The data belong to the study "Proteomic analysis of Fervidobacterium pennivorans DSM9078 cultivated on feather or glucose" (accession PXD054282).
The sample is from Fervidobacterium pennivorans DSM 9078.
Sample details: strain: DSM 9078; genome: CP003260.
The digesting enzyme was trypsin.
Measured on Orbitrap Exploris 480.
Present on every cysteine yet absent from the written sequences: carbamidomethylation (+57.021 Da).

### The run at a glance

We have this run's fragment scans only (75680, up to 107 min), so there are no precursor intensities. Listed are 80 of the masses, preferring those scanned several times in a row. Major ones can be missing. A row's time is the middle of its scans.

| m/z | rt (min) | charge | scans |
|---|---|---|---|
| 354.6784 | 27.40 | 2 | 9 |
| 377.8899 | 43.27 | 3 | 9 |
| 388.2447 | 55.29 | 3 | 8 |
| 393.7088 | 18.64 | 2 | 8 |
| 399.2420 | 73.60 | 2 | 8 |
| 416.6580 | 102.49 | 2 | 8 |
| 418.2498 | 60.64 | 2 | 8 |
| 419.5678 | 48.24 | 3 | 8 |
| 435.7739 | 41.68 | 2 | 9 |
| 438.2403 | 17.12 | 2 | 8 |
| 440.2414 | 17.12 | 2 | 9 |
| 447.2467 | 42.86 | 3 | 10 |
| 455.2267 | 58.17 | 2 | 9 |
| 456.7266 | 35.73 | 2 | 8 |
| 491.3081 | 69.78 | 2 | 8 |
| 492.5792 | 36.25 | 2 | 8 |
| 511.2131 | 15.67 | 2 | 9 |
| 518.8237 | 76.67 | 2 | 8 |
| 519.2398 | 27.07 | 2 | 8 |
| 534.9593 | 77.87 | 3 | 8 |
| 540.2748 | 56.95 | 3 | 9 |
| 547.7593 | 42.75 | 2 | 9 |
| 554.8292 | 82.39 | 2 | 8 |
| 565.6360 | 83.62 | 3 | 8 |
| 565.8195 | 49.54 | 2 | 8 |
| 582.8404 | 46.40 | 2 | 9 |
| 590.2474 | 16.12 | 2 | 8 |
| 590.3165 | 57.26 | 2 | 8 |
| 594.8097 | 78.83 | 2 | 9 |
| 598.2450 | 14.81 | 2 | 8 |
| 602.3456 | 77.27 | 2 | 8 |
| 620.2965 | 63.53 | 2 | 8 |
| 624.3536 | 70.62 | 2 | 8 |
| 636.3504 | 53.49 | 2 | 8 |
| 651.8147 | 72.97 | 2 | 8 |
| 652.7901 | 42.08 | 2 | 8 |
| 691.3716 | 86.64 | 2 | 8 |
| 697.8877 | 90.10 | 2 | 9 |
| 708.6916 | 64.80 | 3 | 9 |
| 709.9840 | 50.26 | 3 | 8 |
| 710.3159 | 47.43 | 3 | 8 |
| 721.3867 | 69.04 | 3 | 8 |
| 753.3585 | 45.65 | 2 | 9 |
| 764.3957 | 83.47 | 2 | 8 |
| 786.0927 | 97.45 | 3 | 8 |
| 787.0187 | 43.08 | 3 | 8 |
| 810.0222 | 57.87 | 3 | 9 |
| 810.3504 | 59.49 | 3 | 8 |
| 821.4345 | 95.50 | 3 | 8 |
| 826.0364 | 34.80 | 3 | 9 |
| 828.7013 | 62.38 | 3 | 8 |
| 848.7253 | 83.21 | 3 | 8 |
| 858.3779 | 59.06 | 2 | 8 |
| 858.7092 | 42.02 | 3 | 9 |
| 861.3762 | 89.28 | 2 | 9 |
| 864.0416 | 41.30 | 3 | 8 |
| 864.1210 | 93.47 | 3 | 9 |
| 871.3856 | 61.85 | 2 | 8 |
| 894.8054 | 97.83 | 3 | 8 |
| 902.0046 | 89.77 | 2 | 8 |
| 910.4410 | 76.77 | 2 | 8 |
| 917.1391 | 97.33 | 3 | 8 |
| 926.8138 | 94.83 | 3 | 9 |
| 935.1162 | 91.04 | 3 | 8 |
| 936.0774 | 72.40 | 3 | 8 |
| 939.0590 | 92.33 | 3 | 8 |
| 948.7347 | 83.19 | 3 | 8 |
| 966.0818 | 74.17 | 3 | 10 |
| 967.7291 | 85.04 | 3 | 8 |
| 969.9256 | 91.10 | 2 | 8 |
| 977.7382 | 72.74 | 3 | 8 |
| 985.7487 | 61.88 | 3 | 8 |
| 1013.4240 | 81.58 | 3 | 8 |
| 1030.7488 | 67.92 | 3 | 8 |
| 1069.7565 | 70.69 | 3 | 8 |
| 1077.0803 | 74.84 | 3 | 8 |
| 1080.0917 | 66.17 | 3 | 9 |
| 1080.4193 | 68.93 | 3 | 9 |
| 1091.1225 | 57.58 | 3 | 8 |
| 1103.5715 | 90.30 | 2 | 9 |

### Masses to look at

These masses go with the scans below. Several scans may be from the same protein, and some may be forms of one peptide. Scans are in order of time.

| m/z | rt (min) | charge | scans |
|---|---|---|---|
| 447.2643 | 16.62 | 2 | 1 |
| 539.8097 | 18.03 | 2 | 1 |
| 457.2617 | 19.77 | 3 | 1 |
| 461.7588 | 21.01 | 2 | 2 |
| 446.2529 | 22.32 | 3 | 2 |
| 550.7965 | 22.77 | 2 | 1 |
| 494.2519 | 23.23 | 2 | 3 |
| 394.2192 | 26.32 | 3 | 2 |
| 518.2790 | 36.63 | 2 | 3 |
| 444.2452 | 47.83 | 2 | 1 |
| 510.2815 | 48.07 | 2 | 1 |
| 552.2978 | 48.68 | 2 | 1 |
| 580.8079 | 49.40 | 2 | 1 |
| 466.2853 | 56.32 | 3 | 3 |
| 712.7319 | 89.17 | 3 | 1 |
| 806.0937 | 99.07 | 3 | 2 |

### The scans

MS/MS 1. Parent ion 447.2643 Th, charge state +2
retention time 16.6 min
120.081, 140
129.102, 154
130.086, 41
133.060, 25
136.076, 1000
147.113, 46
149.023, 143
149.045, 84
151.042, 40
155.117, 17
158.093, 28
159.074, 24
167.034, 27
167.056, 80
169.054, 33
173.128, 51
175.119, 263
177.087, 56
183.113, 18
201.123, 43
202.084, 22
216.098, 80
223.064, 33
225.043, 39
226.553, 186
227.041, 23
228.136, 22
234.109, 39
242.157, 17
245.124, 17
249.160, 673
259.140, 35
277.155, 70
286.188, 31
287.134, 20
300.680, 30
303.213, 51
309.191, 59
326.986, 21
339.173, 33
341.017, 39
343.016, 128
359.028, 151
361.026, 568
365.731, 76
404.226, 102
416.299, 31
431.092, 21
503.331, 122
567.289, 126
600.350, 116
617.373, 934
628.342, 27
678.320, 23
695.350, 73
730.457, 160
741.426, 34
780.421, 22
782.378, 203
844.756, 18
Ranked matches: {"YINSIKR": "very high"}
Source protein: Fructose-1,6-bisphosphatase (Ferpe_1596, H9UDR2)
Peak identities:
120.081, 140 = unknown
129.102, 154 = unknown
130.086, 41 = unknown
133.060, 25 = unknown
136.076, 1000 = imm(Y)
147.113, 46 = unknown
149.023, 143 = unknown
149.045, 84 = unknown
151.042, 40 = unknown
155.117, 17 = unknown
158.093, 28 = y1-NH3
159.074, 24 = unknown
167.034, 27 = unknown
167.056, 80 = unknown
169.054, 33 = unknown
173.128, 51 = int SI-CO
175.119, 263 = y1
177.087, 56 = unknown
183.113, 18 = int SI-H2O
201.123, 43 = int SI
202.084, 22 = int NS
216.098, 80 = unknown
223.064, 33 = unknown
225.043, 39 = unknown
226.553, 186 = unknown
227.041, 23 = unknown
228.136, 22 = int IN
234.109, 39 = unknown
242.157, 17 = unknown
245.124, 17 = unknown
249.160, 673 = a2
259.140, 35 = b2-H2O
277.155, 70 = b2
286.188, 31 = y2-NH3
287.134, 20 = unknown
300.680, 30 = y5-NH3++
303.213, 51 = y2
309.191, 59 = y5++
326.986, 21 = unknown
339.173, 33 = unknown
341.017, 39 = unknown
343.016, 128 = unknown
359.028, 151 = unknown
361.026, 568 = unknown
365.731, 76 = y6++
404.226, 102 = unknown
416.299, 31 = y3
431.092, 21 = unknown
503.331, 122 = y4
567.289, 126 = unknown
600.350, 116 = y5-NH3
617.373, 934 = y5
628.342, 27 = unknown
678.320, 23 = unknown
695.350, 73 = unknown
730.457, 160 = y6
741.426, 34 = unknown
780.421, 22 = unknown
782.378, 203 = unknown
844.756, 18 = unknown

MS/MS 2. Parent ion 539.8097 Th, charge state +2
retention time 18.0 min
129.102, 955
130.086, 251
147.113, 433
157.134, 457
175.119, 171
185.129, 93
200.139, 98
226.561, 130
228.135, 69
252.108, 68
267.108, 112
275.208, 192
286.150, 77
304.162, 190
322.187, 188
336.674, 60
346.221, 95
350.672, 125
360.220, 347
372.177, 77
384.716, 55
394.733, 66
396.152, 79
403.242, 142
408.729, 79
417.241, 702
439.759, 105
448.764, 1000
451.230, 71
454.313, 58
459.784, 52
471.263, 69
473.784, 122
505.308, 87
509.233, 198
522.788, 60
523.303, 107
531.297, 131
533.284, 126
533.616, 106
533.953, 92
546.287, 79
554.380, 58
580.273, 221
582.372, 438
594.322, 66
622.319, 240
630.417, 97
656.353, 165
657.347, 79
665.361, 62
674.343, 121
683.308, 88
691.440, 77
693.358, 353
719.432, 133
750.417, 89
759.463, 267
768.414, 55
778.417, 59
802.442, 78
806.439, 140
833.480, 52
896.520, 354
Ranked matches: {"RIIAQHNLN": "high"}
Source protein: Fructose-1,6-bisphosphatase (Ferpe_1596, H9UDR2)
Peak identities:
129.102, 955 = unknown
130.086, 251 = unknown
147.113, 433 = unknown
157.134, 457 = unknown
175.119, 171 = unknown
185.129, 93 = unknown
200.139, 98 = unknown
226.561, 130 = unknown
228.135, 69 = y2-H2O
252.108, 68 = unknown
267.108, 112 = unknown
275.208, 192 = unknown
286.150, 77 = unknown
304.162, 190 = unknown
322.187, 188 = unknown
336.674, 60 = unknown
346.221, 95 = unknown
350.672, 125 = unknown
360.220, 347 = b6++
372.177, 77 = unknown
384.716, 55 = unknown
394.733, 66 = unknown
396.152, 79 = unknown
403.242, 142 = unknown
408.729, 79 = b7-NH3++
417.241, 702 = b7++
439.759, 105 = unknown
448.764, 1000 = unknown
451.230, 71 = unknown
454.313, 58 = b4
459.784, 52 = unknown
471.263, 69 = unknown
473.784, 122 = b8++
505.308, 87 = unknown
509.233, 198 = unknown
522.788, 60 = unknown
523.303, 107 = unknown
531.297, 131 = parent-NH3++
533.284, 126 = unknown
533.616, 106 = unknown
533.953, 92 = unknown
546.287, 79 = unknown
554.380, 58 = a5
580.273, 221 = unknown
582.372, 438 = b5
594.322, 66 = unknown
622.319, 240 = unknown
630.417, 97 = unknown
656.353, 165 = unknown
657.347, 79 = unknown
665.361, 62 = unknown
674.343, 121 = unknown
683.308, 88 = unknown
691.440, 77 = a6
693.358, 353 = unknown
719.432, 133 = b6
750.417, 89 = unknown
759.463, 267 = unknown
768.414, 55 = unknown
778.417, 59 = unknown
802.442, 78 = unknown
806.439, 140 = unknown
833.480, 52 = b7
896.520, 354 = unknown

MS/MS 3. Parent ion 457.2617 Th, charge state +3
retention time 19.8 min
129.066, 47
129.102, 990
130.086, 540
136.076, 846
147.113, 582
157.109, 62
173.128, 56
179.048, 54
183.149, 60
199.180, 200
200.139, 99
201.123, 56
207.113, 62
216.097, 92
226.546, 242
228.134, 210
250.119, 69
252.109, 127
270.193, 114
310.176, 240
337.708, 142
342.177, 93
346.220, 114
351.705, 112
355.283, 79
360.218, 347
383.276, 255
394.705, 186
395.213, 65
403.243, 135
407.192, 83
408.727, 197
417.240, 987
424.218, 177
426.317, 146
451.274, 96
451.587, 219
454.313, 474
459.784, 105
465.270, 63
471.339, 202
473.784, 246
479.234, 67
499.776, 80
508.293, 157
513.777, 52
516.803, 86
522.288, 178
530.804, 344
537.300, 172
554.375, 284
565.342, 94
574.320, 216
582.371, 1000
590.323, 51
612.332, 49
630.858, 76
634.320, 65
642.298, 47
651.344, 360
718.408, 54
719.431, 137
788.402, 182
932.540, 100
Against scan 2, the neutral mass is about 291.16 Da heavier. The peaks in common include that scan's b4, b5, b6, b6++, b7++ and b8++.
Ranked matches: {"RIIAQHNLNYK": "very high"}
Source protein: Fructose-1,6-bisphosphatase (Ferpe_1596, H9UDR2)
Peak identities:
129.066, 47 = unknown
129.102, 990 = y1-H2O
130.086, 540 = y1-NH3
136.076, 846 = imm(Y)
147.113, 582 = y1
157.109, 62 = unknown
173.128, 56 = unknown
179.048, 54 = unknown
183.149, 60 = unknown
199.180, 200 = unknown
200.139, 99 = int NL-CO
201.123, 56 = unknown
207.113, 62 = unknown
216.097, 92 = unknown
226.546, 242 = unknown
228.134, 210 = int NL
250.119, 69 = unknown
252.109, 127 = int HN
270.193, 114 = b2
310.176, 240 = y2
337.708, 142 = unknown
342.177, 93 = int NLN
346.220, 114 = unknown
351.705, 112 = b6-NH3++
355.283, 79 = a3
360.218, 347 = b6++
383.276, 255 = b3
394.705, 186 = y6++
395.213, 65 = unknown
403.243, 135 = unknown
407.192, 83 = y3-NH3
408.727, 197 = b7-NH3++
417.240, 987 = b7++
424.218, 177 = y3
426.317, 146 = a4
451.274, 96 = unknown
451.587, 219 = parent-NH3+++
454.313, 474 = b4
459.784, 105 = unknown
465.270, 63 = b8-NH3++
471.339, 202 = unknown
473.784, 246 = b8++
479.234, 67 = int HNLN
499.776, 80 = unknown
508.293, 157 = unknown
513.777, 52 = unknown
516.803, 86 = unknown
522.288, 178 = b9-NH3++
530.804, 344 = b9++
537.300, 172 = y4
554.375, 284 = a5
565.342, 94 = b5-NH3
574.320, 216 = unknown
582.371, 1000 = b5
590.323, 51 = unknown
612.332, 49 = b10++
630.858, 76 = unknown
634.320, 65 = y5-NH3
642.298, 47 = unknown
651.344, 360 = y5
718.408, 54 = unknown
719.431, 137 = b6
788.402, 182 = y6
932.540, 100 = unknown

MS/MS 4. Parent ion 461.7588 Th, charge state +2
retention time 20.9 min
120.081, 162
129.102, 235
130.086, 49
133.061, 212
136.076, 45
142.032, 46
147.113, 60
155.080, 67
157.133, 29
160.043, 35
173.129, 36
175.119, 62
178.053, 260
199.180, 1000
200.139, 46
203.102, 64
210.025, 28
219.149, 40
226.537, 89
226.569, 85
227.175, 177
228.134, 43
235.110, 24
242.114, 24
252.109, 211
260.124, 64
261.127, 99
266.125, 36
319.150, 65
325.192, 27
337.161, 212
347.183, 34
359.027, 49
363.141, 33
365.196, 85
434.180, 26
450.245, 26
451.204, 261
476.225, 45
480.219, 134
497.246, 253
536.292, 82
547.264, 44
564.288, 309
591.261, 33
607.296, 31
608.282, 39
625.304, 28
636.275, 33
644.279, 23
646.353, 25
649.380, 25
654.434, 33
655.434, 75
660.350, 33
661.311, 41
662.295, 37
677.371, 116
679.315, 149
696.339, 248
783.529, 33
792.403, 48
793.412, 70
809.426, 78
Ranked matches: {"IIAQHNLN": "very high"}
Source protein: Fructose-1,6-bisphosphatase (Ferpe_1596, H9UDR2)
Peak identities:
120.081, 162 = unknown
129.102, 235 = unknown
130.086, 49 = unknown
133.061, 212 = y1
136.076, 45 = unknown
142.032, 46 = unknown
147.113, 60 = unknown
155.080, 67 = unknown
157.133, 29 = unknown
160.043, 35 = unknown
173.129, 36 = unknown
175.119, 62 = unknown
178.053, 260 = unknown
199.180, 1000 = a2
200.139, 46 = unknown
203.102, 64 = unknown
210.025, 28 = unknown
219.149, 40 = unknown
226.537, 89 = unknown
226.569, 85 = unknown
227.175, 177 = b2
228.134, 43 = y2-H2O
235.110, 24 = unknown
242.114, 24 = unknown
252.109, 211 = int HN
260.124, 64 = unknown
261.127, 99 = unknown
266.125, 36 = int QH
319.150, 65 = unknown
325.192, 27 = unknown
337.161, 212 = int AQH
347.183, 34 = unknown
359.027, 49 = unknown
363.141, 33 = unknown
365.196, 85 = int HNL
434.180, 26 = unknown
450.245, 26 = int IAQH
451.204, 261 = int AQHN
476.225, 45 = unknown
480.219, 134 = y4-NH3
497.246, 253 = y4
536.292, 82 = unknown
547.264, 44 = unknown
564.288, 309 = unknown
591.261, 33 = unknown
607.296, 31 = unknown
608.282, 39 = y5-NH3
625.304, 28 = y5
636.275, 33 = unknown
644.279, 23 = unknown
646.353, 25 = unknown
649.380, 25 = a6
654.434, 33 = unknown
655.434, 75 = unknown
660.350, 33 = b6-NH3
661.311, 41 = unknown
662.295, 37 = unknown
677.371, 116 = b6
679.315, 149 = y6-NH3
696.339, 248 = y6
783.529, 33 = unknown
792.403, 48 = y7-NH3
793.412, 70 = unknown
809.426, 78 = y7

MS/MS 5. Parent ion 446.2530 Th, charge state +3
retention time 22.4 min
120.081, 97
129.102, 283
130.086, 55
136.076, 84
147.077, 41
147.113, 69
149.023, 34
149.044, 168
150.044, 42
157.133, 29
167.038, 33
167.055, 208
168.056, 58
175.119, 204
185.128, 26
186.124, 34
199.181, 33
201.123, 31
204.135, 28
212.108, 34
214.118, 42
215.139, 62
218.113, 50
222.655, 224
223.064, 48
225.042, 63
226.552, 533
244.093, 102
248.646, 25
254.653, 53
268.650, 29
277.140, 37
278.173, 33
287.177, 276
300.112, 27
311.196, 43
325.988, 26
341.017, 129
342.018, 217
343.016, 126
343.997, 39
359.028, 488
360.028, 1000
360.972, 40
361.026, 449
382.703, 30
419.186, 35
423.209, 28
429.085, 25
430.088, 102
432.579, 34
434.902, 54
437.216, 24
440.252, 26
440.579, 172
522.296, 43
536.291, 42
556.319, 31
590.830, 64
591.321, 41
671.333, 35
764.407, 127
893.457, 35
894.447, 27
Ranked matches: {"HREIIDEIRR": "very high"}
Source protein: Fructose-1,6-bisphosphatase (Ferpe_1596, H9UDR2)
Peak identities:
120.081, 97 = unknown
129.102, 283 = unknown
130.086, 55 = unknown
136.076, 84 = unknown
147.077, 41 = unknown
147.113, 69 = unknown
149.023, 34 = unknown
149.044, 168 = unknown
150.044, 42 = unknown
157.133, 29 = unknown
167.038, 33 = unknown
167.055, 208 = unknown
168.056, 58 = unknown
175.119, 204 = y1
185.128, 26 = unknown
186.124, 34 = unknown
199.181, 33 = unknown
201.123, 31 = unknown
204.135, 28 = unknown
212.108, 34 = b3++
214.118, 42 = unknown
215.139, 62 = unknown
218.113, 50 = unknown
222.655, 224 = y3++
223.064, 48 = unknown
225.042, 63 = unknown
226.552, 533 = unknown
244.093, 102 = unknown
248.646, 25 = unknown
254.653, 53 = unknown
268.650, 29 = b4++
277.140, 37 = b2-NH3
278.173, 33 = y4-H2O++
287.177, 276 = y4++
300.112, 27 = unknown
311.196, 43 = unknown
325.988, 26 = unknown
341.017, 129 = unknown
342.018, 217 = unknown
343.016, 126 = unknown
343.997, 39 = unknown
359.028, 488 = unknown
360.028, 1000 = unknown
360.972, 40 = unknown
361.026, 449 = unknown
382.703, 30 = b6++
419.186, 35 = unknown
423.209, 28 = b3
429.085, 25 = unknown
430.088, 102 = unknown
432.579, 34 = unknown
434.902, 54 = unknown
437.216, 24 = unknown
440.252, 26 = parent-H2O+++
440.579, 172 = parent-NH3+++
522.296, 43 = y8++
536.291, 42 = b4
556.319, 31 = y4-NH3
590.830, 64 = unknown
591.321, 41 = unknown
671.333, 35 = unknown
764.407, 127 = b6
893.457, 35 = b7
894.447, 27 = unknown

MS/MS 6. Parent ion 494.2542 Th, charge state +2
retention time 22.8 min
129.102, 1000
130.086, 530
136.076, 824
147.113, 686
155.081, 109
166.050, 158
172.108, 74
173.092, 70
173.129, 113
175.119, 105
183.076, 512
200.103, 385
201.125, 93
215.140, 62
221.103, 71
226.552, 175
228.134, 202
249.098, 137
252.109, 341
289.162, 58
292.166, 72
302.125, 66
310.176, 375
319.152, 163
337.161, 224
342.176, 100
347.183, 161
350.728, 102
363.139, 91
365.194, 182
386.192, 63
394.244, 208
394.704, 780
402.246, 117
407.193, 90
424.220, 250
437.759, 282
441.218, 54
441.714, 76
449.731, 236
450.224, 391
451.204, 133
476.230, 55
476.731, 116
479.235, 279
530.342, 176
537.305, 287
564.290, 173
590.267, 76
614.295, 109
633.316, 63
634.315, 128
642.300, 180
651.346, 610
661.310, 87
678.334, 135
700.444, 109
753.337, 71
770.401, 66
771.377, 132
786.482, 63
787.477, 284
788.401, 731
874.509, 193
Compared with scan 3, the neutral mass is about 382.27 Da lighter. The peaks in common include that scan's y1, y2, y3, y4, y5, y6 and y6++. Moved by the same mass: that scan's b5 to 200.10 (b2 here), b6 to 337.16 (b3 here).
Ranked matches: {"AQHNLNYK": "very high"}
Source protein: Fructose-1,6-bisphosphatase (Ferpe_1596, H9UDR2)
Peak identities:
129.102, 1000 = y1-H2O
130.086, 530 = y1-NH3
136.076, 824 = imm(Y)
147.113, 686 = y1
155.081, 109 = unknown
166.050, 158 = unknown
172.108, 74 = a2
173.092, 70 = unknown
173.129, 113 = unknown
175.119, 105 = unknown
183.076, 512 = b2-NH3
200.103, 385 = b2
201.125, 93 = unknown
215.140, 62 = unknown
221.103, 71 = unknown
226.552, 175 = unknown
228.134, 202 = int NL
249.098, 137 = unknown
252.109, 341 = int HN
289.162, 58 = unknown
292.166, 72 = y2-H2O
302.125, 66 = unknown
310.176, 375 = y2
319.152, 163 = b3-H2O
337.161, 224 = b3
342.176, 100 = int NLN
347.183, 161 = unknown
350.728, 102 = unknown
363.139, 91 = unknown
365.194, 182 = int HNL
386.192, 63 = y6-NH3++
394.244, 208 = unknown
394.704, 780 = y6++
402.246, 117 = unknown
407.193, 90 = y3-NH3
424.220, 250 = y3
437.759, 282 = unknown
441.218, 54 = unknown
441.714, 76 = unknown
449.731, 236 = unknown
450.224, 391 = y7-NH3++
451.204, 133 = b4
476.230, 55 = unknown
476.731, 116 = unknown
479.235, 279 = int HNLN
530.342, 176 = unknown
537.305, 287 = y4
564.290, 173 = b5
590.267, 76 = unknown
614.295, 109 = unknown
633.316, 63 = unknown
634.315, 128 = y5-NH3
642.300, 180 = unknown
651.346, 610 = y5
661.310, 87 = b6-NH3
678.334, 135 = b6
700.444, 109 = unknown
753.337, 71 = unknown
770.401, 66 = unknown
771.377, 132 = y6-NH3
786.482, 63 = unknown
787.477, 284 = unknown
788.401, 731 = y6
874.509, 193 = unknown

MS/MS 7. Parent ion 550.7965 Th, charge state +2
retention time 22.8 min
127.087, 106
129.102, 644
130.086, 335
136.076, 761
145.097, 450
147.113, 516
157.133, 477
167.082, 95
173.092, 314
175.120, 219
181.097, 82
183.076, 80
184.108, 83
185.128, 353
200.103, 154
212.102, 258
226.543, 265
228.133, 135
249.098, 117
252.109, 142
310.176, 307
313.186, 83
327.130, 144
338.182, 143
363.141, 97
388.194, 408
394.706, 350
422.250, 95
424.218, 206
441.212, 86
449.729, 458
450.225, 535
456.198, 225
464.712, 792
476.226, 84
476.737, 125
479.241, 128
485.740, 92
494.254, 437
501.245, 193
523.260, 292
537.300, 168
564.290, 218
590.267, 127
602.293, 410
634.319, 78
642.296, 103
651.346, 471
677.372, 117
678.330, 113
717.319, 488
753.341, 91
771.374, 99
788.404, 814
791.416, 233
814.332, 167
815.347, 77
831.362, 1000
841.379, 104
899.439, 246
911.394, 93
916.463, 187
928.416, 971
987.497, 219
Against scan 6, this peptide measures about 113.08 Da heavier. Recurring here: scan 6's y1, y2, y3, y4, y5, y6 and y6++. Moved by the same mass: that scan's b2 to 313.19 (b3 here), b4 to 564.29 (b5 here), b5 to 677.37 (b6 here), b6 to 791.42 (b7 here).
Ranked matches: {"IAQHNLNYK": "very high"}
Source protein: Fructose-1,6-bisphosphatase (Ferpe_1596, H9UDR2)
Peak identities:
127.087, 106 = unknown
129.102, 644 = y1-H2O
130.086, 335 = y1-NH3
136.076, 761 = imm(Y)
145.097, 450 = unknown
147.113, 516 = y1
157.133, 477 = a2
167.082, 95 = unknown
173.092, 314 = unknown
175.120, 219 = unknown
181.097, 82 = unknown
183.076, 80 = unknown
184.108, 83 = unknown
185.128, 353 = b2
200.103, 154 = int AQ
212.102, 258 = unknown
226.543, 265 = unknown
228.133, 135 = int NL
249.098, 117 = unknown
252.109, 142 = int HN
310.176, 307 = y2
313.186, 83 = b3
327.130, 144 = unknown
338.182, 143 = unknown
363.141, 97 = unknown
388.194, 408 = unknown
394.706, 350 = y6++
422.250, 95 = unknown
424.218, 206 = y3
441.212, 86 = unknown
449.729, 458 = unknown
450.225, 535 = y7-NH3++
456.198, 225 = unknown
464.712, 792 = unknown
476.226, 84 = unknown
476.737, 125 = unknown
479.241, 128 = unknown
485.740, 92 = y8-NH3++
494.254, 437 = y8++
501.245, 193 = unknown
523.260, 292 = unknown
537.300, 168 = y4
564.290, 218 = b5
590.267, 127 = unknown
602.293, 410 = unknown
634.319, 78 = y5-NH3
642.296, 103 = unknown
651.346, 471 = y5
677.372, 117 = b6
678.330, 113 = unknown
717.319, 488 = unknown
753.341, 91 = unknown
771.374, 99 = y6-NH3
788.404, 814 = y6
791.416, 233 = b7
814.332, 167 = unknown
815.347, 77 = unknown
831.362, 1000 = unknown
841.379, 104 = unknown
899.439, 246 = y7-NH3
911.394, 93 = unknown
916.463, 187 = y7
928.416, 971 = unknown
987.497, 219 = y8

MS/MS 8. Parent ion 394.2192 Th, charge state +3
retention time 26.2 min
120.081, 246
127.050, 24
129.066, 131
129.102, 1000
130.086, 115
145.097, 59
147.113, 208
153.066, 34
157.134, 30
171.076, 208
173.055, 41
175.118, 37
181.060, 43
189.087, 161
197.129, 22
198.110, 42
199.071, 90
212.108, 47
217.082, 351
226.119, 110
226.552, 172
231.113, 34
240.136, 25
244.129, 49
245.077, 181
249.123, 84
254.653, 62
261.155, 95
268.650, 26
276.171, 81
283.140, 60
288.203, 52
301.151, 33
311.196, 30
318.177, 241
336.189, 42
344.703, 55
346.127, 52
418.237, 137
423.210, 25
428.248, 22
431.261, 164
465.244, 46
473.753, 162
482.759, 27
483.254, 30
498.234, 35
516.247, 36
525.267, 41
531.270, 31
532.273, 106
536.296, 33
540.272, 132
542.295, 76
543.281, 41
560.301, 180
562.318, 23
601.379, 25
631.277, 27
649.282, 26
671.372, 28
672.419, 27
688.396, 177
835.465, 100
Relative to scan 5, the neutral mass is about 156.10 Da lighter. Shared peaks include scan 5's b3, b3++, b4, b4++ and y1.
Ranked matches: {"HREIIDEIR": "high"}
Source protein: Fructose-1,6-bisphosphatase (Ferpe_1596, H9UDR2)
Peak identities:
120.081, 246 = unknown
127.050, 24 = unknown
129.066, 131 = unknown
129.102, 1000 = unknown
130.086, 115 = unknown
145.097, 59 = unknown
147.113, 208 = unknown
153.066, 34 = unknown
157.134, 30 = unknown
171.076, 208 = unknown
173.055, 41 = unknown
175.118, 37 = y1
181.060, 43 = unknown
189.087, 161 = unknown
197.129, 22 = unknown
198.110, 42 = unknown
199.071, 90 = unknown
212.108, 47 = b3++
217.082, 351 = unknown
226.119, 110 = unknown
226.552, 172 = unknown
231.113, 34 = unknown
240.136, 25 = unknown
244.129, 49 = unknown
245.077, 181 = unknown
249.123, 84 = unknown
254.653, 62 = unknown
261.155, 95 = unknown
268.650, 26 = b4++
276.171, 81 = unknown
283.140, 60 = unknown
288.203, 52 = y2
301.151, 33 = unknown
311.196, 30 = unknown
318.177, 241 = unknown
336.189, 42 = unknown
344.703, 55 = unknown
346.127, 52 = unknown
418.237, 137 = unknown
423.210, 25 = b3
428.248, 22 = unknown
431.261, 164 = unknown
465.244, 46 = unknown
473.753, 162 = unknown
482.759, 27 = unknown
483.254, 30 = unknown
498.234, 35 = unknown
516.247, 36 = unknown
525.267, 41 = unknown
531.270, 31 = unknown
532.273, 106 = y4
536.296, 33 = b4
540.272, 132 = unknown
542.295, 76 = unknown
543.281, 41 = unknown
560.301, 180 = unknown
562.318, 23 = unknown
601.379, 25 = unknown
631.277, 27 = unknown
649.282, 26 = unknown
671.372, 28 = unknown
672.419, 27 = unknown
688.396, 177 = unknown
835.465, 100 = unknown
Further peaks fit a co-eluting peptide: TDEFKELGNK [z=3] - y1 147.11, b2 217.08, y2 261.16, y3 318.18, y4 431.26, y5 560.30, y6 688.40, y7 835.47

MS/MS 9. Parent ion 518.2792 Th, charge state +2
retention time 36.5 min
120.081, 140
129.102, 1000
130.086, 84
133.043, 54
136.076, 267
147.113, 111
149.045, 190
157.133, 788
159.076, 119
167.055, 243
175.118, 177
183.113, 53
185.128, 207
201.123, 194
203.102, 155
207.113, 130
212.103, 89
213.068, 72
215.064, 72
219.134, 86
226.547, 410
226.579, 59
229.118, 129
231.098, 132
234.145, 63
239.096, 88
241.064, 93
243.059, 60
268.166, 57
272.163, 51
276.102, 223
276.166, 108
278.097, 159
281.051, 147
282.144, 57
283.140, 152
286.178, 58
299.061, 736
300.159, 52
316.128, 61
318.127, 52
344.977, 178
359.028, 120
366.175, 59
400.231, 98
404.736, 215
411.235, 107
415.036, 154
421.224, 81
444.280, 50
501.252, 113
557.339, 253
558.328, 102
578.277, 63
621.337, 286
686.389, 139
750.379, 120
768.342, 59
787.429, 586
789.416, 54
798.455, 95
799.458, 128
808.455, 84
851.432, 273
Ranked matches: {"AITESIVM[Oxidation]R": "moderate"}
Source protein: Fructose-1,6-bisphosphatase (Ferpe_1596, H9UDR2), if the peptide is right
Peak identities:
120.081, 140 = unknown
129.102, 1000 = unknown
130.086, 84 = unknown
133.043, 54 = unknown
136.076, 267 = unknown
147.113, 111 = unknown
149.045, 190 = unknown
157.133, 788 = a2
159.076, 119 = unknown
167.055, 243 = unknown
175.118, 177 = y1
183.113, 53 = unknown
185.128, 207 = b2
201.123, 194 = unknown
203.102, 155 = unknown
207.113, 130 = unknown
212.103, 89 = unknown
213.068, 72 = unknown
215.064, 72 = unknown
219.134, 86 = unknown
226.547, 410 = unknown
226.579, 59 = unknown
229.118, 129 = unknown
231.098, 132 = unknown
234.145, 63 = unknown
239.096, 88 = unknown
241.064, 93 = unknown
243.059, 60 = unknown
268.166, 57 = b3-H2O
272.163, 51 = unknown
276.102, 223 = unknown
276.166, 108 = unknown
278.097, 159 = unknown
281.051, 147 = unknown
282.144, 57 = unknown
283.140, 152 = unknown
286.178, 58 = b3
299.061, 736 = unknown
300.159, 52 = unknown
316.128, 61 = unknown
318.127, 52 = unknown
344.977, 178 = unknown
359.028, 120 = unknown
366.175, 59 = unknown
400.231, 98 = unknown
404.736, 215 = unknown
411.235, 107 = unknown
415.036, 154 = unknown
421.224, 81 = y3
444.280, 50 = unknown
501.252, 113 = unknown
557.339, 253 = y5-CH4SO
558.328, 102 = unknown
578.277, 63 = unknown
621.337, 286 = y5
686.389, 139 = unknown
750.379, 120 = y6
768.342, 59 = unknown
787.429, 586 = y7-CH4SO
789.416, 54 = unknown
798.455, 95 = unknown
799.458, 128 = unknown
808.455, 84 = unknown
851.432, 273 = y7

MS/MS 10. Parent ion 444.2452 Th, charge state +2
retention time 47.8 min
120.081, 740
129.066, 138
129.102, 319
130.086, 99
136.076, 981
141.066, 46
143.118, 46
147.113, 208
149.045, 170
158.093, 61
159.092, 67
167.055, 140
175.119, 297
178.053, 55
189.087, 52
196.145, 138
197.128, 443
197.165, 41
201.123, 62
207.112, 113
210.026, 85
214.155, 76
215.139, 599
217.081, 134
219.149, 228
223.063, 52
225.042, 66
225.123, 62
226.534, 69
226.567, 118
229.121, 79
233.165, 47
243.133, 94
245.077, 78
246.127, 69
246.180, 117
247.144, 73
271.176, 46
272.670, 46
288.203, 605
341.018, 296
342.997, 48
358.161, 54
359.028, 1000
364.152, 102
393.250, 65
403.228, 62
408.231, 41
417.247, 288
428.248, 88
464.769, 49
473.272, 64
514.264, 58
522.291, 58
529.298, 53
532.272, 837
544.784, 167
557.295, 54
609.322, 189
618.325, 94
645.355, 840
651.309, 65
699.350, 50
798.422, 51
Ranked matches: {"EIIDEIR": "low", "ELIDELR": "low"}
Source protein: Fructose-1,6-bisphosphatase (Ferpe_1596, H9UDR2)
Peak identities under the best match:
120.081, 740 = unknown
129.066, 138 = unknown
129.102, 319 = unknown
130.086, 99 = unknown
136.076, 981 = unknown
141.066, 46 = unknown
143.118, 46 = unknown
147.113, 208 = unknown
149.045, 170 = unknown
158.093, 61 = y1-NH3
159.092, 67 = unknown
167.055, 140 = unknown
175.119, 297 = y1
178.053, 55 = unknown
189.087, 52 = unknown
196.145, 138 = unknown
197.128, 443 = unknown
197.165, 41 = unknown
201.123, 62 = unknown
207.112, 113 = unknown
210.026, 85 = unknown
214.155, 76 = unknown
215.139, 599 = a2
217.081, 134 = unknown
219.149, 228 = unknown
223.063, 52 = unknown
225.042, 66 = unknown
225.123, 62 = b2-H2O
226.534, 69 = unknown
226.567, 118 = unknown
229.121, 79 = unknown
233.165, 47 = unknown
243.133, 94 = b2
245.077, 78 = unknown
246.127, 69 = unknown
246.180, 117 = unknown
247.144, 73 = unknown
271.176, 46 = y2-NH3
272.670, 46 = unknown
288.203, 605 = y2
341.018, 296 = unknown
342.997, 48 = unknown
358.161, 54 = int IDE
359.028, 1000 = unknown
364.152, 102 = unknown
393.250, 65 = unknown
403.228, 62 = unknown
408.231, 41 = unknown
417.247, 288 = y3
428.248, 88 = unknown
464.769, 49 = unknown
473.272, 64 = unknown
514.264, 58 = y4-H2O
522.291, 58 = unknown
529.298, 53 = unknown
532.272, 837 = y4
544.784, 167 = unknown
557.295, 54 = unknown
609.322, 189 = unknown
618.325, 94 = unknown
645.355, 840 = y5
651.309, 65 = unknown
699.350, 50 = unknown
798.422, 51 = unknown
Further peaks fit a co-eluting peptide: KIADEYSEFVK [z=3] - y1 147.11, y2 246.18, y3 393.25, b4 428.25, y4 522.29, b5 557.30, y5 609.32

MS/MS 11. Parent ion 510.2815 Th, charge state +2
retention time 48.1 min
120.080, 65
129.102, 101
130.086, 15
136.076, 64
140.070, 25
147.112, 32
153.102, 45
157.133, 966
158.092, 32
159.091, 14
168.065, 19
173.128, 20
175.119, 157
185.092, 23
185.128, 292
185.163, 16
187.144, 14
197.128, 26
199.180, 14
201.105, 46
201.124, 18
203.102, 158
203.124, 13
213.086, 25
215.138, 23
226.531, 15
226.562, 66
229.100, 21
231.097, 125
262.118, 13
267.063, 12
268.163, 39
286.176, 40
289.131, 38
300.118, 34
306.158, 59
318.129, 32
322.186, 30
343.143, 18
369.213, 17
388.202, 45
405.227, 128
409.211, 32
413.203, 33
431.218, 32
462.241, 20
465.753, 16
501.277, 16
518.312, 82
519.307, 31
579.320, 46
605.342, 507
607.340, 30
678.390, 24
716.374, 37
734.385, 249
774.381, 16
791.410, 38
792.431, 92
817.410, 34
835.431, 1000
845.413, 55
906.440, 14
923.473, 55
Ranked matches: {"AITESIVMR": "very high"}
Source protein: Fructose-1,6-bisphosphatase (Ferpe_1596, H9UDR2)
Peak identities:
120.080, 65 = unknown
129.102, 101 = unknown
130.086, 15 = unknown
136.076, 64 = unknown
140.070, 25 = unknown
147.112, 32 = unknown
153.102, 45 = unknown
157.133, 966 = a2
158.092, 32 = y1-NH3
159.091, 14 = unknown
168.065, 19 = unknown
173.128, 20 = int SI-CO
175.119, 157 = y1
185.092, 23 = unknown
185.128, 292 = b2
185.163, 16 = unknown
187.144, 14 = int IT-CO
197.128, 26 = int IT-H2O
199.180, 14 = unknown
201.105, 46 = unknown
201.124, 18 = int SI
203.102, 158 = int TE-CO
203.124, 13 = unknown
213.086, 25 = int TE-H2O
215.138, 23 = int IT
226.531, 15 = unknown
226.562, 66 = unknown
229.100, 21 = unknown
231.097, 125 = int TE
262.118, 13 = unknown
267.063, 12 = unknown
268.163, 39 = b3-H2O
286.176, 40 = b3
289.131, 38 = y2-NH3
300.118, 34 = int TES-H2O
306.158, 59 = y2
318.129, 32 = int TES
322.186, 30 = unknown
343.143, 18 = unknown
369.213, 17 = unknown
388.202, 45 = y3-NH3
405.227, 128 = y3
409.211, 32 = y7-H2O++
413.203, 33 = unknown
431.218, 32 = unknown
462.241, 20 = unknown
465.753, 16 = y8-H2O++
501.277, 16 = parent-H2O++
518.312, 82 = y4
519.307, 31 = unknown
579.320, 46 = unknown
605.342, 507 = y5
607.340, 30 = unknown
678.390, 24 = unknown
716.374, 37 = y6-H2O
734.385, 249 = y6
774.381, 16 = unknown
791.410, 38 = unknown
792.431, 92 = unknown
817.410, 34 = unknown
835.431, 1000 = y7
845.413, 55 = unknown
906.440, 14 = unknown
923.473, 55 = unknown

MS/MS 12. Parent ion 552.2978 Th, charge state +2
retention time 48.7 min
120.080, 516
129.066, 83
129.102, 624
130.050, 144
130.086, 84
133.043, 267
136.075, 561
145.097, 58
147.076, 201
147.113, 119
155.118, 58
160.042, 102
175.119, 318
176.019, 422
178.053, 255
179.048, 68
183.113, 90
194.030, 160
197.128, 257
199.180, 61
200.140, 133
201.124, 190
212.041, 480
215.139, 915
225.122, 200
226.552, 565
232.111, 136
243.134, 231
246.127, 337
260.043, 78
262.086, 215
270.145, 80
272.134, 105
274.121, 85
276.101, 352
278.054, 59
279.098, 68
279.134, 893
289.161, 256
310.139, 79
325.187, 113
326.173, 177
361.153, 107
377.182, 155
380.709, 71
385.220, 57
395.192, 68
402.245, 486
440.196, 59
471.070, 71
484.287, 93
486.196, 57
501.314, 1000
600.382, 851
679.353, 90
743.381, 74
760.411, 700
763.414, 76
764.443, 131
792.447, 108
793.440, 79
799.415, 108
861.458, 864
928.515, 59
Ranked matches: {"ELTCVVLNR": "very high"}
Source protein: Fructose-1,6-bisphosphatase (Ferpe_1596, H9UDR2)
Peak identities:
120.080, 516 = unknown
129.066, 83 = unknown
129.102, 624 = unknown
130.050, 144 = unknown
130.086, 84 = unknown
133.043, 267 = imm(C(cam))
136.075, 561 = unknown
145.097, 58 = unknown
147.076, 201 = unknown
147.113, 119 = unknown
155.118, 58 = unknown
160.042, 102 = unknown
175.119, 318 = y1
176.019, 422 = unknown
178.053, 255 = unknown
179.048, 68 = unknown
183.113, 90 = unknown
194.030, 160 = unknown
197.128, 257 = unknown
199.180, 61 = unknown
200.140, 133 = unknown
201.124, 190 = unknown
212.041, 480 = unknown
215.139, 915 = a2
225.122, 200 = b2-H2O
226.552, 565 = unknown
232.111, 136 = unknown
243.134, 231 = b2
246.127, 337 = unknown
260.043, 78 = unknown
262.086, 215 = int TC
270.145, 80 = unknown
272.134, 105 = y2-NH3
274.121, 85 = unknown
276.101, 352 = unknown
278.054, 59 = unknown
279.098, 68 = unknown
279.134, 893 = unknown
289.161, 256 = y2
310.139, 79 = unknown
325.187, 113 = unknown
326.173, 177 = b3-H2O
361.153, 107 = int TCV
377.182, 155 = unknown
380.709, 71 = y6++
385.220, 57 = y3-NH3
395.192, 68 = unknown
402.245, 486 = y3
440.196, 59 = unknown
471.070, 71 = unknown
484.287, 93 = y4-NH3
486.196, 57 = b4-H2O
501.314, 1000 = y4
600.382, 851 = y5
679.353, 90 = unknown
743.381, 74 = y6-NH3
760.411, 700 = y6
763.414, 76 = unknown
764.443, 131 = unknown
792.447, 108 = unknown
793.440, 79 = unknown
799.415, 108 = unknown
861.458, 864 = y7
928.515, 59 = unknown

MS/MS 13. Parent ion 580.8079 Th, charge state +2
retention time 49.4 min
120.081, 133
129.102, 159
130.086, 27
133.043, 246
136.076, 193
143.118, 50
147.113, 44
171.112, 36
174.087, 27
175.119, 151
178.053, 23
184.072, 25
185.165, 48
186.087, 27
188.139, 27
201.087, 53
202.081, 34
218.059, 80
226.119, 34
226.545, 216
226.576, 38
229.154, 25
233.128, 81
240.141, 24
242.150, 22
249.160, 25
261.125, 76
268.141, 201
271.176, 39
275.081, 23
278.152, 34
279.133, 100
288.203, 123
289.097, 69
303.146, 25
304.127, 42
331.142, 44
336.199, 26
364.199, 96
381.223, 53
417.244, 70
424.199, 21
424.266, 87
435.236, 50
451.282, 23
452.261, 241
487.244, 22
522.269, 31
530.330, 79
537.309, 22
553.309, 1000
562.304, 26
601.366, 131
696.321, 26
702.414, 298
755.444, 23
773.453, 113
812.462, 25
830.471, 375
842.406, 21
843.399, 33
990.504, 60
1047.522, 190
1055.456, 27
Ranked matches: {"LGCGATAIELR": "very high"}
Source protein: tRNA pseudouridine synthase B (truB, H9UCV1)
Peak identities:
120.081, 133 = unknown
129.102, 159 = unknown
130.086, 27 = unknown
133.043, 246 = imm(C(cam))
136.076, 193 = unknown
143.118, 50 = a2
147.113, 44 = unknown
171.112, 36 = b2
174.087, 27 = unknown
175.119, 151 = y1
178.053, 23 = unknown
184.072, 25 = unknown
185.165, 48 = unknown
186.087, 27 = unknown
188.139, 27 = unknown
201.087, 53 = unknown
202.081, 34 = unknown
218.059, 80 = unknown
226.119, 34 = unknown
226.545, 216 = unknown
226.576, 38 = unknown
229.154, 25 = unknown
233.128, 81 = unknown
240.141, 24 = unknown
242.150, 22 = unknown
249.160, 25 = unknown
261.125, 76 = unknown
268.141, 201 = unknown
271.176, 39 = y2-NH3
275.081, 23 = int GCG
278.152, 34 = unknown
279.133, 100 = unknown
288.203, 123 = y2
289.097, 69 = int CGA
303.146, 25 = a3
304.127, 42 = unknown
331.142, 44 = b3
336.199, 26 = unknown
364.199, 96 = unknown
381.223, 53 = unknown
417.244, 70 = y3
424.199, 21 = unknown
424.266, 87 = unknown
435.236, 50 = unknown
451.282, 23 = unknown
452.261, 241 = unknown
487.244, 22 = y9-NH3++
522.269, 31 = unknown
530.330, 79 = y4
537.309, 22 = unknown
553.309, 1000 = unknown
562.304, 26 = unknown
601.366, 131 = y5
696.321, 26 = unknown
702.414, 298 = y6
755.444, 23 = y7-H2O
773.453, 113 = y7
812.462, 25 = y8-H2O
830.471, 375 = y8
842.406, 21 = unknown
843.399, 33 = unknown
990.504, 60 = y9
1047.522, 190 = y10
1055.456, 27 = unknown

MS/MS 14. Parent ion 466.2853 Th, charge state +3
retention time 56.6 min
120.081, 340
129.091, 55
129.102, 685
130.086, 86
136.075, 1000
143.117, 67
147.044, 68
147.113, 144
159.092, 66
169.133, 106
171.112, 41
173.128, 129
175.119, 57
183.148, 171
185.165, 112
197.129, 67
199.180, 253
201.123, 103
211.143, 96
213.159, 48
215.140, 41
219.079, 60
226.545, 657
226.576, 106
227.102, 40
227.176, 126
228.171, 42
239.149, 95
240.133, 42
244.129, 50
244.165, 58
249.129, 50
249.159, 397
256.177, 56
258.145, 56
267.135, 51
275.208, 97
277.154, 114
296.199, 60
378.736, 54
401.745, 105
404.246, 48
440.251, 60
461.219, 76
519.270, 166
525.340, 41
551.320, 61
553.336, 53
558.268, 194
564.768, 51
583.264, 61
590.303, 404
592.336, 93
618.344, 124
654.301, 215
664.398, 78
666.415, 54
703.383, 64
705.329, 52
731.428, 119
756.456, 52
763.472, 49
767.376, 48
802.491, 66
Ranked matches: {"PVVSGILLVDKEK": "high"}
Source protein: tRNA pseudouridine synthase B (truB, H9UCV1)
Peak identities:
120.081, 340 = unknown
129.091, 55 = unknown
129.102, 685 = y1-H2O
130.086, 86 = y1-NH3
136.075, 1000 = unknown
143.117, 67 = unknown
147.044, 68 = unknown
147.113, 144 = y1
159.092, 66 = unknown
169.133, 106 = a2
171.112, 41 = unknown
173.128, 129 = unknown
175.119, 57 = unknown
183.148, 171 = unknown
185.165, 112 = unknown
197.129, 67 = b2
199.180, 253 = unknown
201.123, 103 = unknown
211.143, 96 = unknown
213.159, 48 = unknown
215.140, 41 = unknown
219.079, 60 = unknown
226.545, 657 = unknown
226.576, 106 = unknown
227.102, 40 = unknown
227.176, 126 = unknown
228.171, 42 = unknown
239.149, 95 = unknown
240.133, 42 = unknown
244.129, 50 = unknown
244.165, 58 = unknown
249.129, 50 = unknown
249.159, 397 = unknown
256.177, 56 = unknown
258.145, 56 = y2-H2O
267.135, 51 = unknown
275.208, 97 = unknown
277.154, 114 = unknown
296.199, 60 = b3
378.736, 54 = unknown
401.745, 105 = unknown
404.246, 48 = y3
440.251, 60 = b5
461.219, 76 = unknown
519.270, 166 = y4
525.340, 41 = a6
551.320, 61 = y10++
553.336, 53 = b6
558.268, 194 = unknown
564.768, 51 = unknown
583.264, 61 = unknown
590.303, 404 = unknown
592.336, 93 = unknown
618.344, 124 = y5
654.301, 215 = unknown
664.398, 78 = unknown
666.415, 54 = b7
703.383, 64 = unknown
705.329, 52 = unknown
731.428, 119 = y6
756.456, 52 = unknown
763.472, 49 = unknown
767.376, 48 = unknown
802.491, 66 = unknown

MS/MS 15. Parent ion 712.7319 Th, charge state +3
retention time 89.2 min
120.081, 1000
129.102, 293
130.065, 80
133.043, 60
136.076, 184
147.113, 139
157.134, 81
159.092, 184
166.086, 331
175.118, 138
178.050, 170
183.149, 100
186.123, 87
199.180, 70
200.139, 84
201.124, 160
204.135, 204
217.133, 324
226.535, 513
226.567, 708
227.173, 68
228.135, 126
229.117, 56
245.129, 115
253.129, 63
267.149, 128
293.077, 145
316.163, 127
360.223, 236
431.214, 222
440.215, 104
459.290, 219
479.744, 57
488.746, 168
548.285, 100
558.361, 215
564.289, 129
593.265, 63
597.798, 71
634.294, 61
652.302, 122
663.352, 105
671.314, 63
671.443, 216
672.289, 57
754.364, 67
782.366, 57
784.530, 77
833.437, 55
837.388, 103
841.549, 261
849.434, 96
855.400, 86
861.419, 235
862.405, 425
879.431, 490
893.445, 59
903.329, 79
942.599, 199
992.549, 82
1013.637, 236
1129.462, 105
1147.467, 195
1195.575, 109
Ranked matches: {"QVGHAGTLDPFATGLLVVGVGK": "very high"}
Source protein: tRNA pseudouridine synthase B (truB, H9UCV1)
Peak identities:
120.081, 1000 = imm(F)
129.102, 293 = y1-H2O
130.065, 80 = unknown
133.043, 60 = unknown
136.076, 184 = unknown
147.113, 139 = y1
157.134, 81 = unknown
159.092, 184 = unknown
166.086, 331 = unknown
175.118, 138 = unknown
178.050, 170 = unknown
183.149, 100 = unknown
186.123, 87 = y2-H2O
199.180, 70 = int LL-CO
200.139, 84 = a2
201.124, 160 = int LD-CO
204.135, 204 = y2
217.133, 324 = int PF-CO
226.535, 513 = unknown
226.567, 708 = unknown
227.173, 68 = int LL
228.135, 126 = b2
229.117, 56 = int LD
245.129, 115 = int PF
253.129, 63 = unknown
267.149, 128 = unknown
293.077, 145 = unknown
316.163, 127 = int PFA
360.223, 236 = y4
431.214, 222 = b9-H2O++
440.215, 104 = b9++
459.290, 219 = y5
479.744, 57 = b10-H2O++
488.746, 168 = b10++
548.285, 100 = unknown
558.361, 215 = y6
564.289, 129 = unknown
593.265, 63 = unknown
597.798, 71 = b12++
634.294, 61 = b7-NH3
652.302, 122 = unknown
663.352, 105 = unknown
671.314, 63 = unknown
671.443, 216 = y7
672.289, 57 = unknown
754.364, 67 = unknown
782.366, 57 = unknown
784.530, 77 = y8
833.437, 55 = unknown
837.388, 103 = unknown
841.549, 261 = y9
849.434, 96 = unknown
855.400, 86 = unknown
861.419, 235 = b9-H2O
862.405, 425 = b9-NH3
879.431, 490 = b9
893.445, 59 = unknown
903.329, 79 = unknown
942.599, 199 = y10
992.549, 82 = unknown
1013.637, 236 = y11
1129.462, 105 = unknown
1147.467, 195 = unknown
1195.575, 109 = unknown

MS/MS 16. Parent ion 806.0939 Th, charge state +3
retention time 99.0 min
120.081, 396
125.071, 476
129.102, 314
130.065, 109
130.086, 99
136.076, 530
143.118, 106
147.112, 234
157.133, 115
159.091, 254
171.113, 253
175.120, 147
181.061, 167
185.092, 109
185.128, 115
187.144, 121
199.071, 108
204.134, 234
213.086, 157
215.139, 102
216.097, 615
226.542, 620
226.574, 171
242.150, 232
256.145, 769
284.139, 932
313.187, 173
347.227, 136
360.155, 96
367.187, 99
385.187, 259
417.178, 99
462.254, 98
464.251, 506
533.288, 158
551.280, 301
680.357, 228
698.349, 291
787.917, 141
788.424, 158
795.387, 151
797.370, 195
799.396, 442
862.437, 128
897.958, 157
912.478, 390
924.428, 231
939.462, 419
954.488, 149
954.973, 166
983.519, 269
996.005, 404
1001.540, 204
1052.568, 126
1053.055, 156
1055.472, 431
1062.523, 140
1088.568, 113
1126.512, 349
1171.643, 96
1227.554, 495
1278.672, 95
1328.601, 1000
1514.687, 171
Ranked matches: {"VAAAILGMDISELTCVVLNRDR": "high"}
Source protein: Fructose-1,6-bisphosphatase (Ferpe_1596, H9UDR2)
Peak identities:
120.081, 396 = unknown
125.071, 476 = unknown
129.102, 314 = unknown
130.065, 109 = unknown
130.086, 99 = unknown
136.076, 530 = unknown
143.118, 106 = a2
147.112, 234 = unknown
157.133, 115 = unknown
159.091, 254 = unknown
171.113, 253 = b2
175.120, 147 = y1
181.061, 167 = unknown
185.092, 109 = unknown
185.128, 115 = unknown
187.144, 121 = unknown
199.071, 108 = unknown
204.134, 234 = unknown
213.086, 157 = unknown
215.139, 102 = unknown
216.097, 615 = unknown
226.542, 620 = unknown
226.574, 171 = unknown
242.150, 232 = b3
256.145, 769 = unknown
284.139, 932 = unknown
313.187, 173 = b4
347.227, 136 = unknown
360.155, 96 = unknown
367.187, 99 = unknown
385.187, 259 = unknown
417.178, 99 = unknown
462.254, 98 = unknown
464.251, 506 = unknown
533.288, 158 = unknown
551.280, 301 = unknown
680.357, 228 = unknown
698.349, 291 = unknown
787.917, 141 = y13++
788.424, 158 = y13++ 13C
795.387, 151 = unknown
797.370, 195 = unknown
799.396, 442 = unknown
862.437, 128 = unknown
897.958, 157 = unknown
912.478, 390 = unknown
924.428, 231 = unknown
939.462, 419 = y16++
954.488, 149 = unknown
954.973, 166 = unknown
983.519, 269 = unknown
996.005, 404 = y17++
1001.540, 204 = unknown
1052.568, 126 = unknown
1053.055, 156 = unknown
1055.472, 431 = unknown
1062.523, 140 = unknown
1088.568, 113 = unknown
1126.512, 349 = unknown
1171.643, 96 = unknown
1227.554, 495 = unknown
1278.672, 95 = unknown
1328.601, 1000 = unknown
1514.687, 171 = unknown

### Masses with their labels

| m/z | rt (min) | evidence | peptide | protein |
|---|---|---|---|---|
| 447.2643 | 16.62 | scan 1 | YINSIKR | Fructose-1,6-bisphosphatase (H9UDR2) |
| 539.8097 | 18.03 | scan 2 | RIIAQHNLN | Fructose-1,6-bisphosphatase (H9UDR2) |
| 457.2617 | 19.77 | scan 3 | RIIAQHNLNYK | Fructose-1,6-bisphosphatase (H9UDR2) |
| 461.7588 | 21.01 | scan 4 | IIAQHNLN | Fructose-1,6-bisphosphatase (H9UDR2) |
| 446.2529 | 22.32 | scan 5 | HREIIDEIRR | Fructose-1,6-bisphosphatase (H9UDR2) |
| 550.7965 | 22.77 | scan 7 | IAQHNLNYK | Fructose-1,6-bisphosphatase (H9UDR2) |
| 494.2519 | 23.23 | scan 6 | AQHNLNYK | Fructose-1,6-bisphosphatase (H9UDR2) |
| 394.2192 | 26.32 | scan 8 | HREIIDEIR | Fructose-1,6-bisphosphatase (H9UDR2) |
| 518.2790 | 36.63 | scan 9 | AITESIVM[Oxidation]R (uncertain) | Fructose-1,6-bisphosphatase (H9UDR2), if the peptide is right |
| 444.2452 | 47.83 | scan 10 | EIIDEIR (I or L uncertain) | Fructose-1,6-bisphosphatase (H9UDR2) |
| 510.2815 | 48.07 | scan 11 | AITESIVMR | Fructose-1,6-bisphosphatase (H9UDR2) |
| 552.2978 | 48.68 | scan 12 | ELTCVVLNR | Fructose-1,6-bisphosphatase (H9UDR2) |
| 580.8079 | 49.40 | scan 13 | LGCGATAIELR | truB |
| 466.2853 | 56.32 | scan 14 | PVVSGILLVDKEK | truB |
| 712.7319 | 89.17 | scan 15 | QVGHAGTLDPFATGLLVVGVGK | truB |
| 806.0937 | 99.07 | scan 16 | VAAAILGMDISELTCVVLNRDR | Fructose-1,6-bisphosphatase (H9UDR2) |

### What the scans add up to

- Scans 1, 2, 3, 4, 5, 6, 7, 8, 10, 11, 12 and 16: 12 peptides of Fructose-1,6-bisphosphatase (Ferpe_1596, H9UDR2). These scans cover residues 147-178, 290-298, 306-316 and 328-334 of its 334 residues. Scan 9 may belong here too.
- Scans 13, 14 and 15: 3 peptides of tRNA pseudouridine synthase B (truB, H9UCV1). These scans cover residues 2-14, 33-54 and 187-197 of its 320 residues.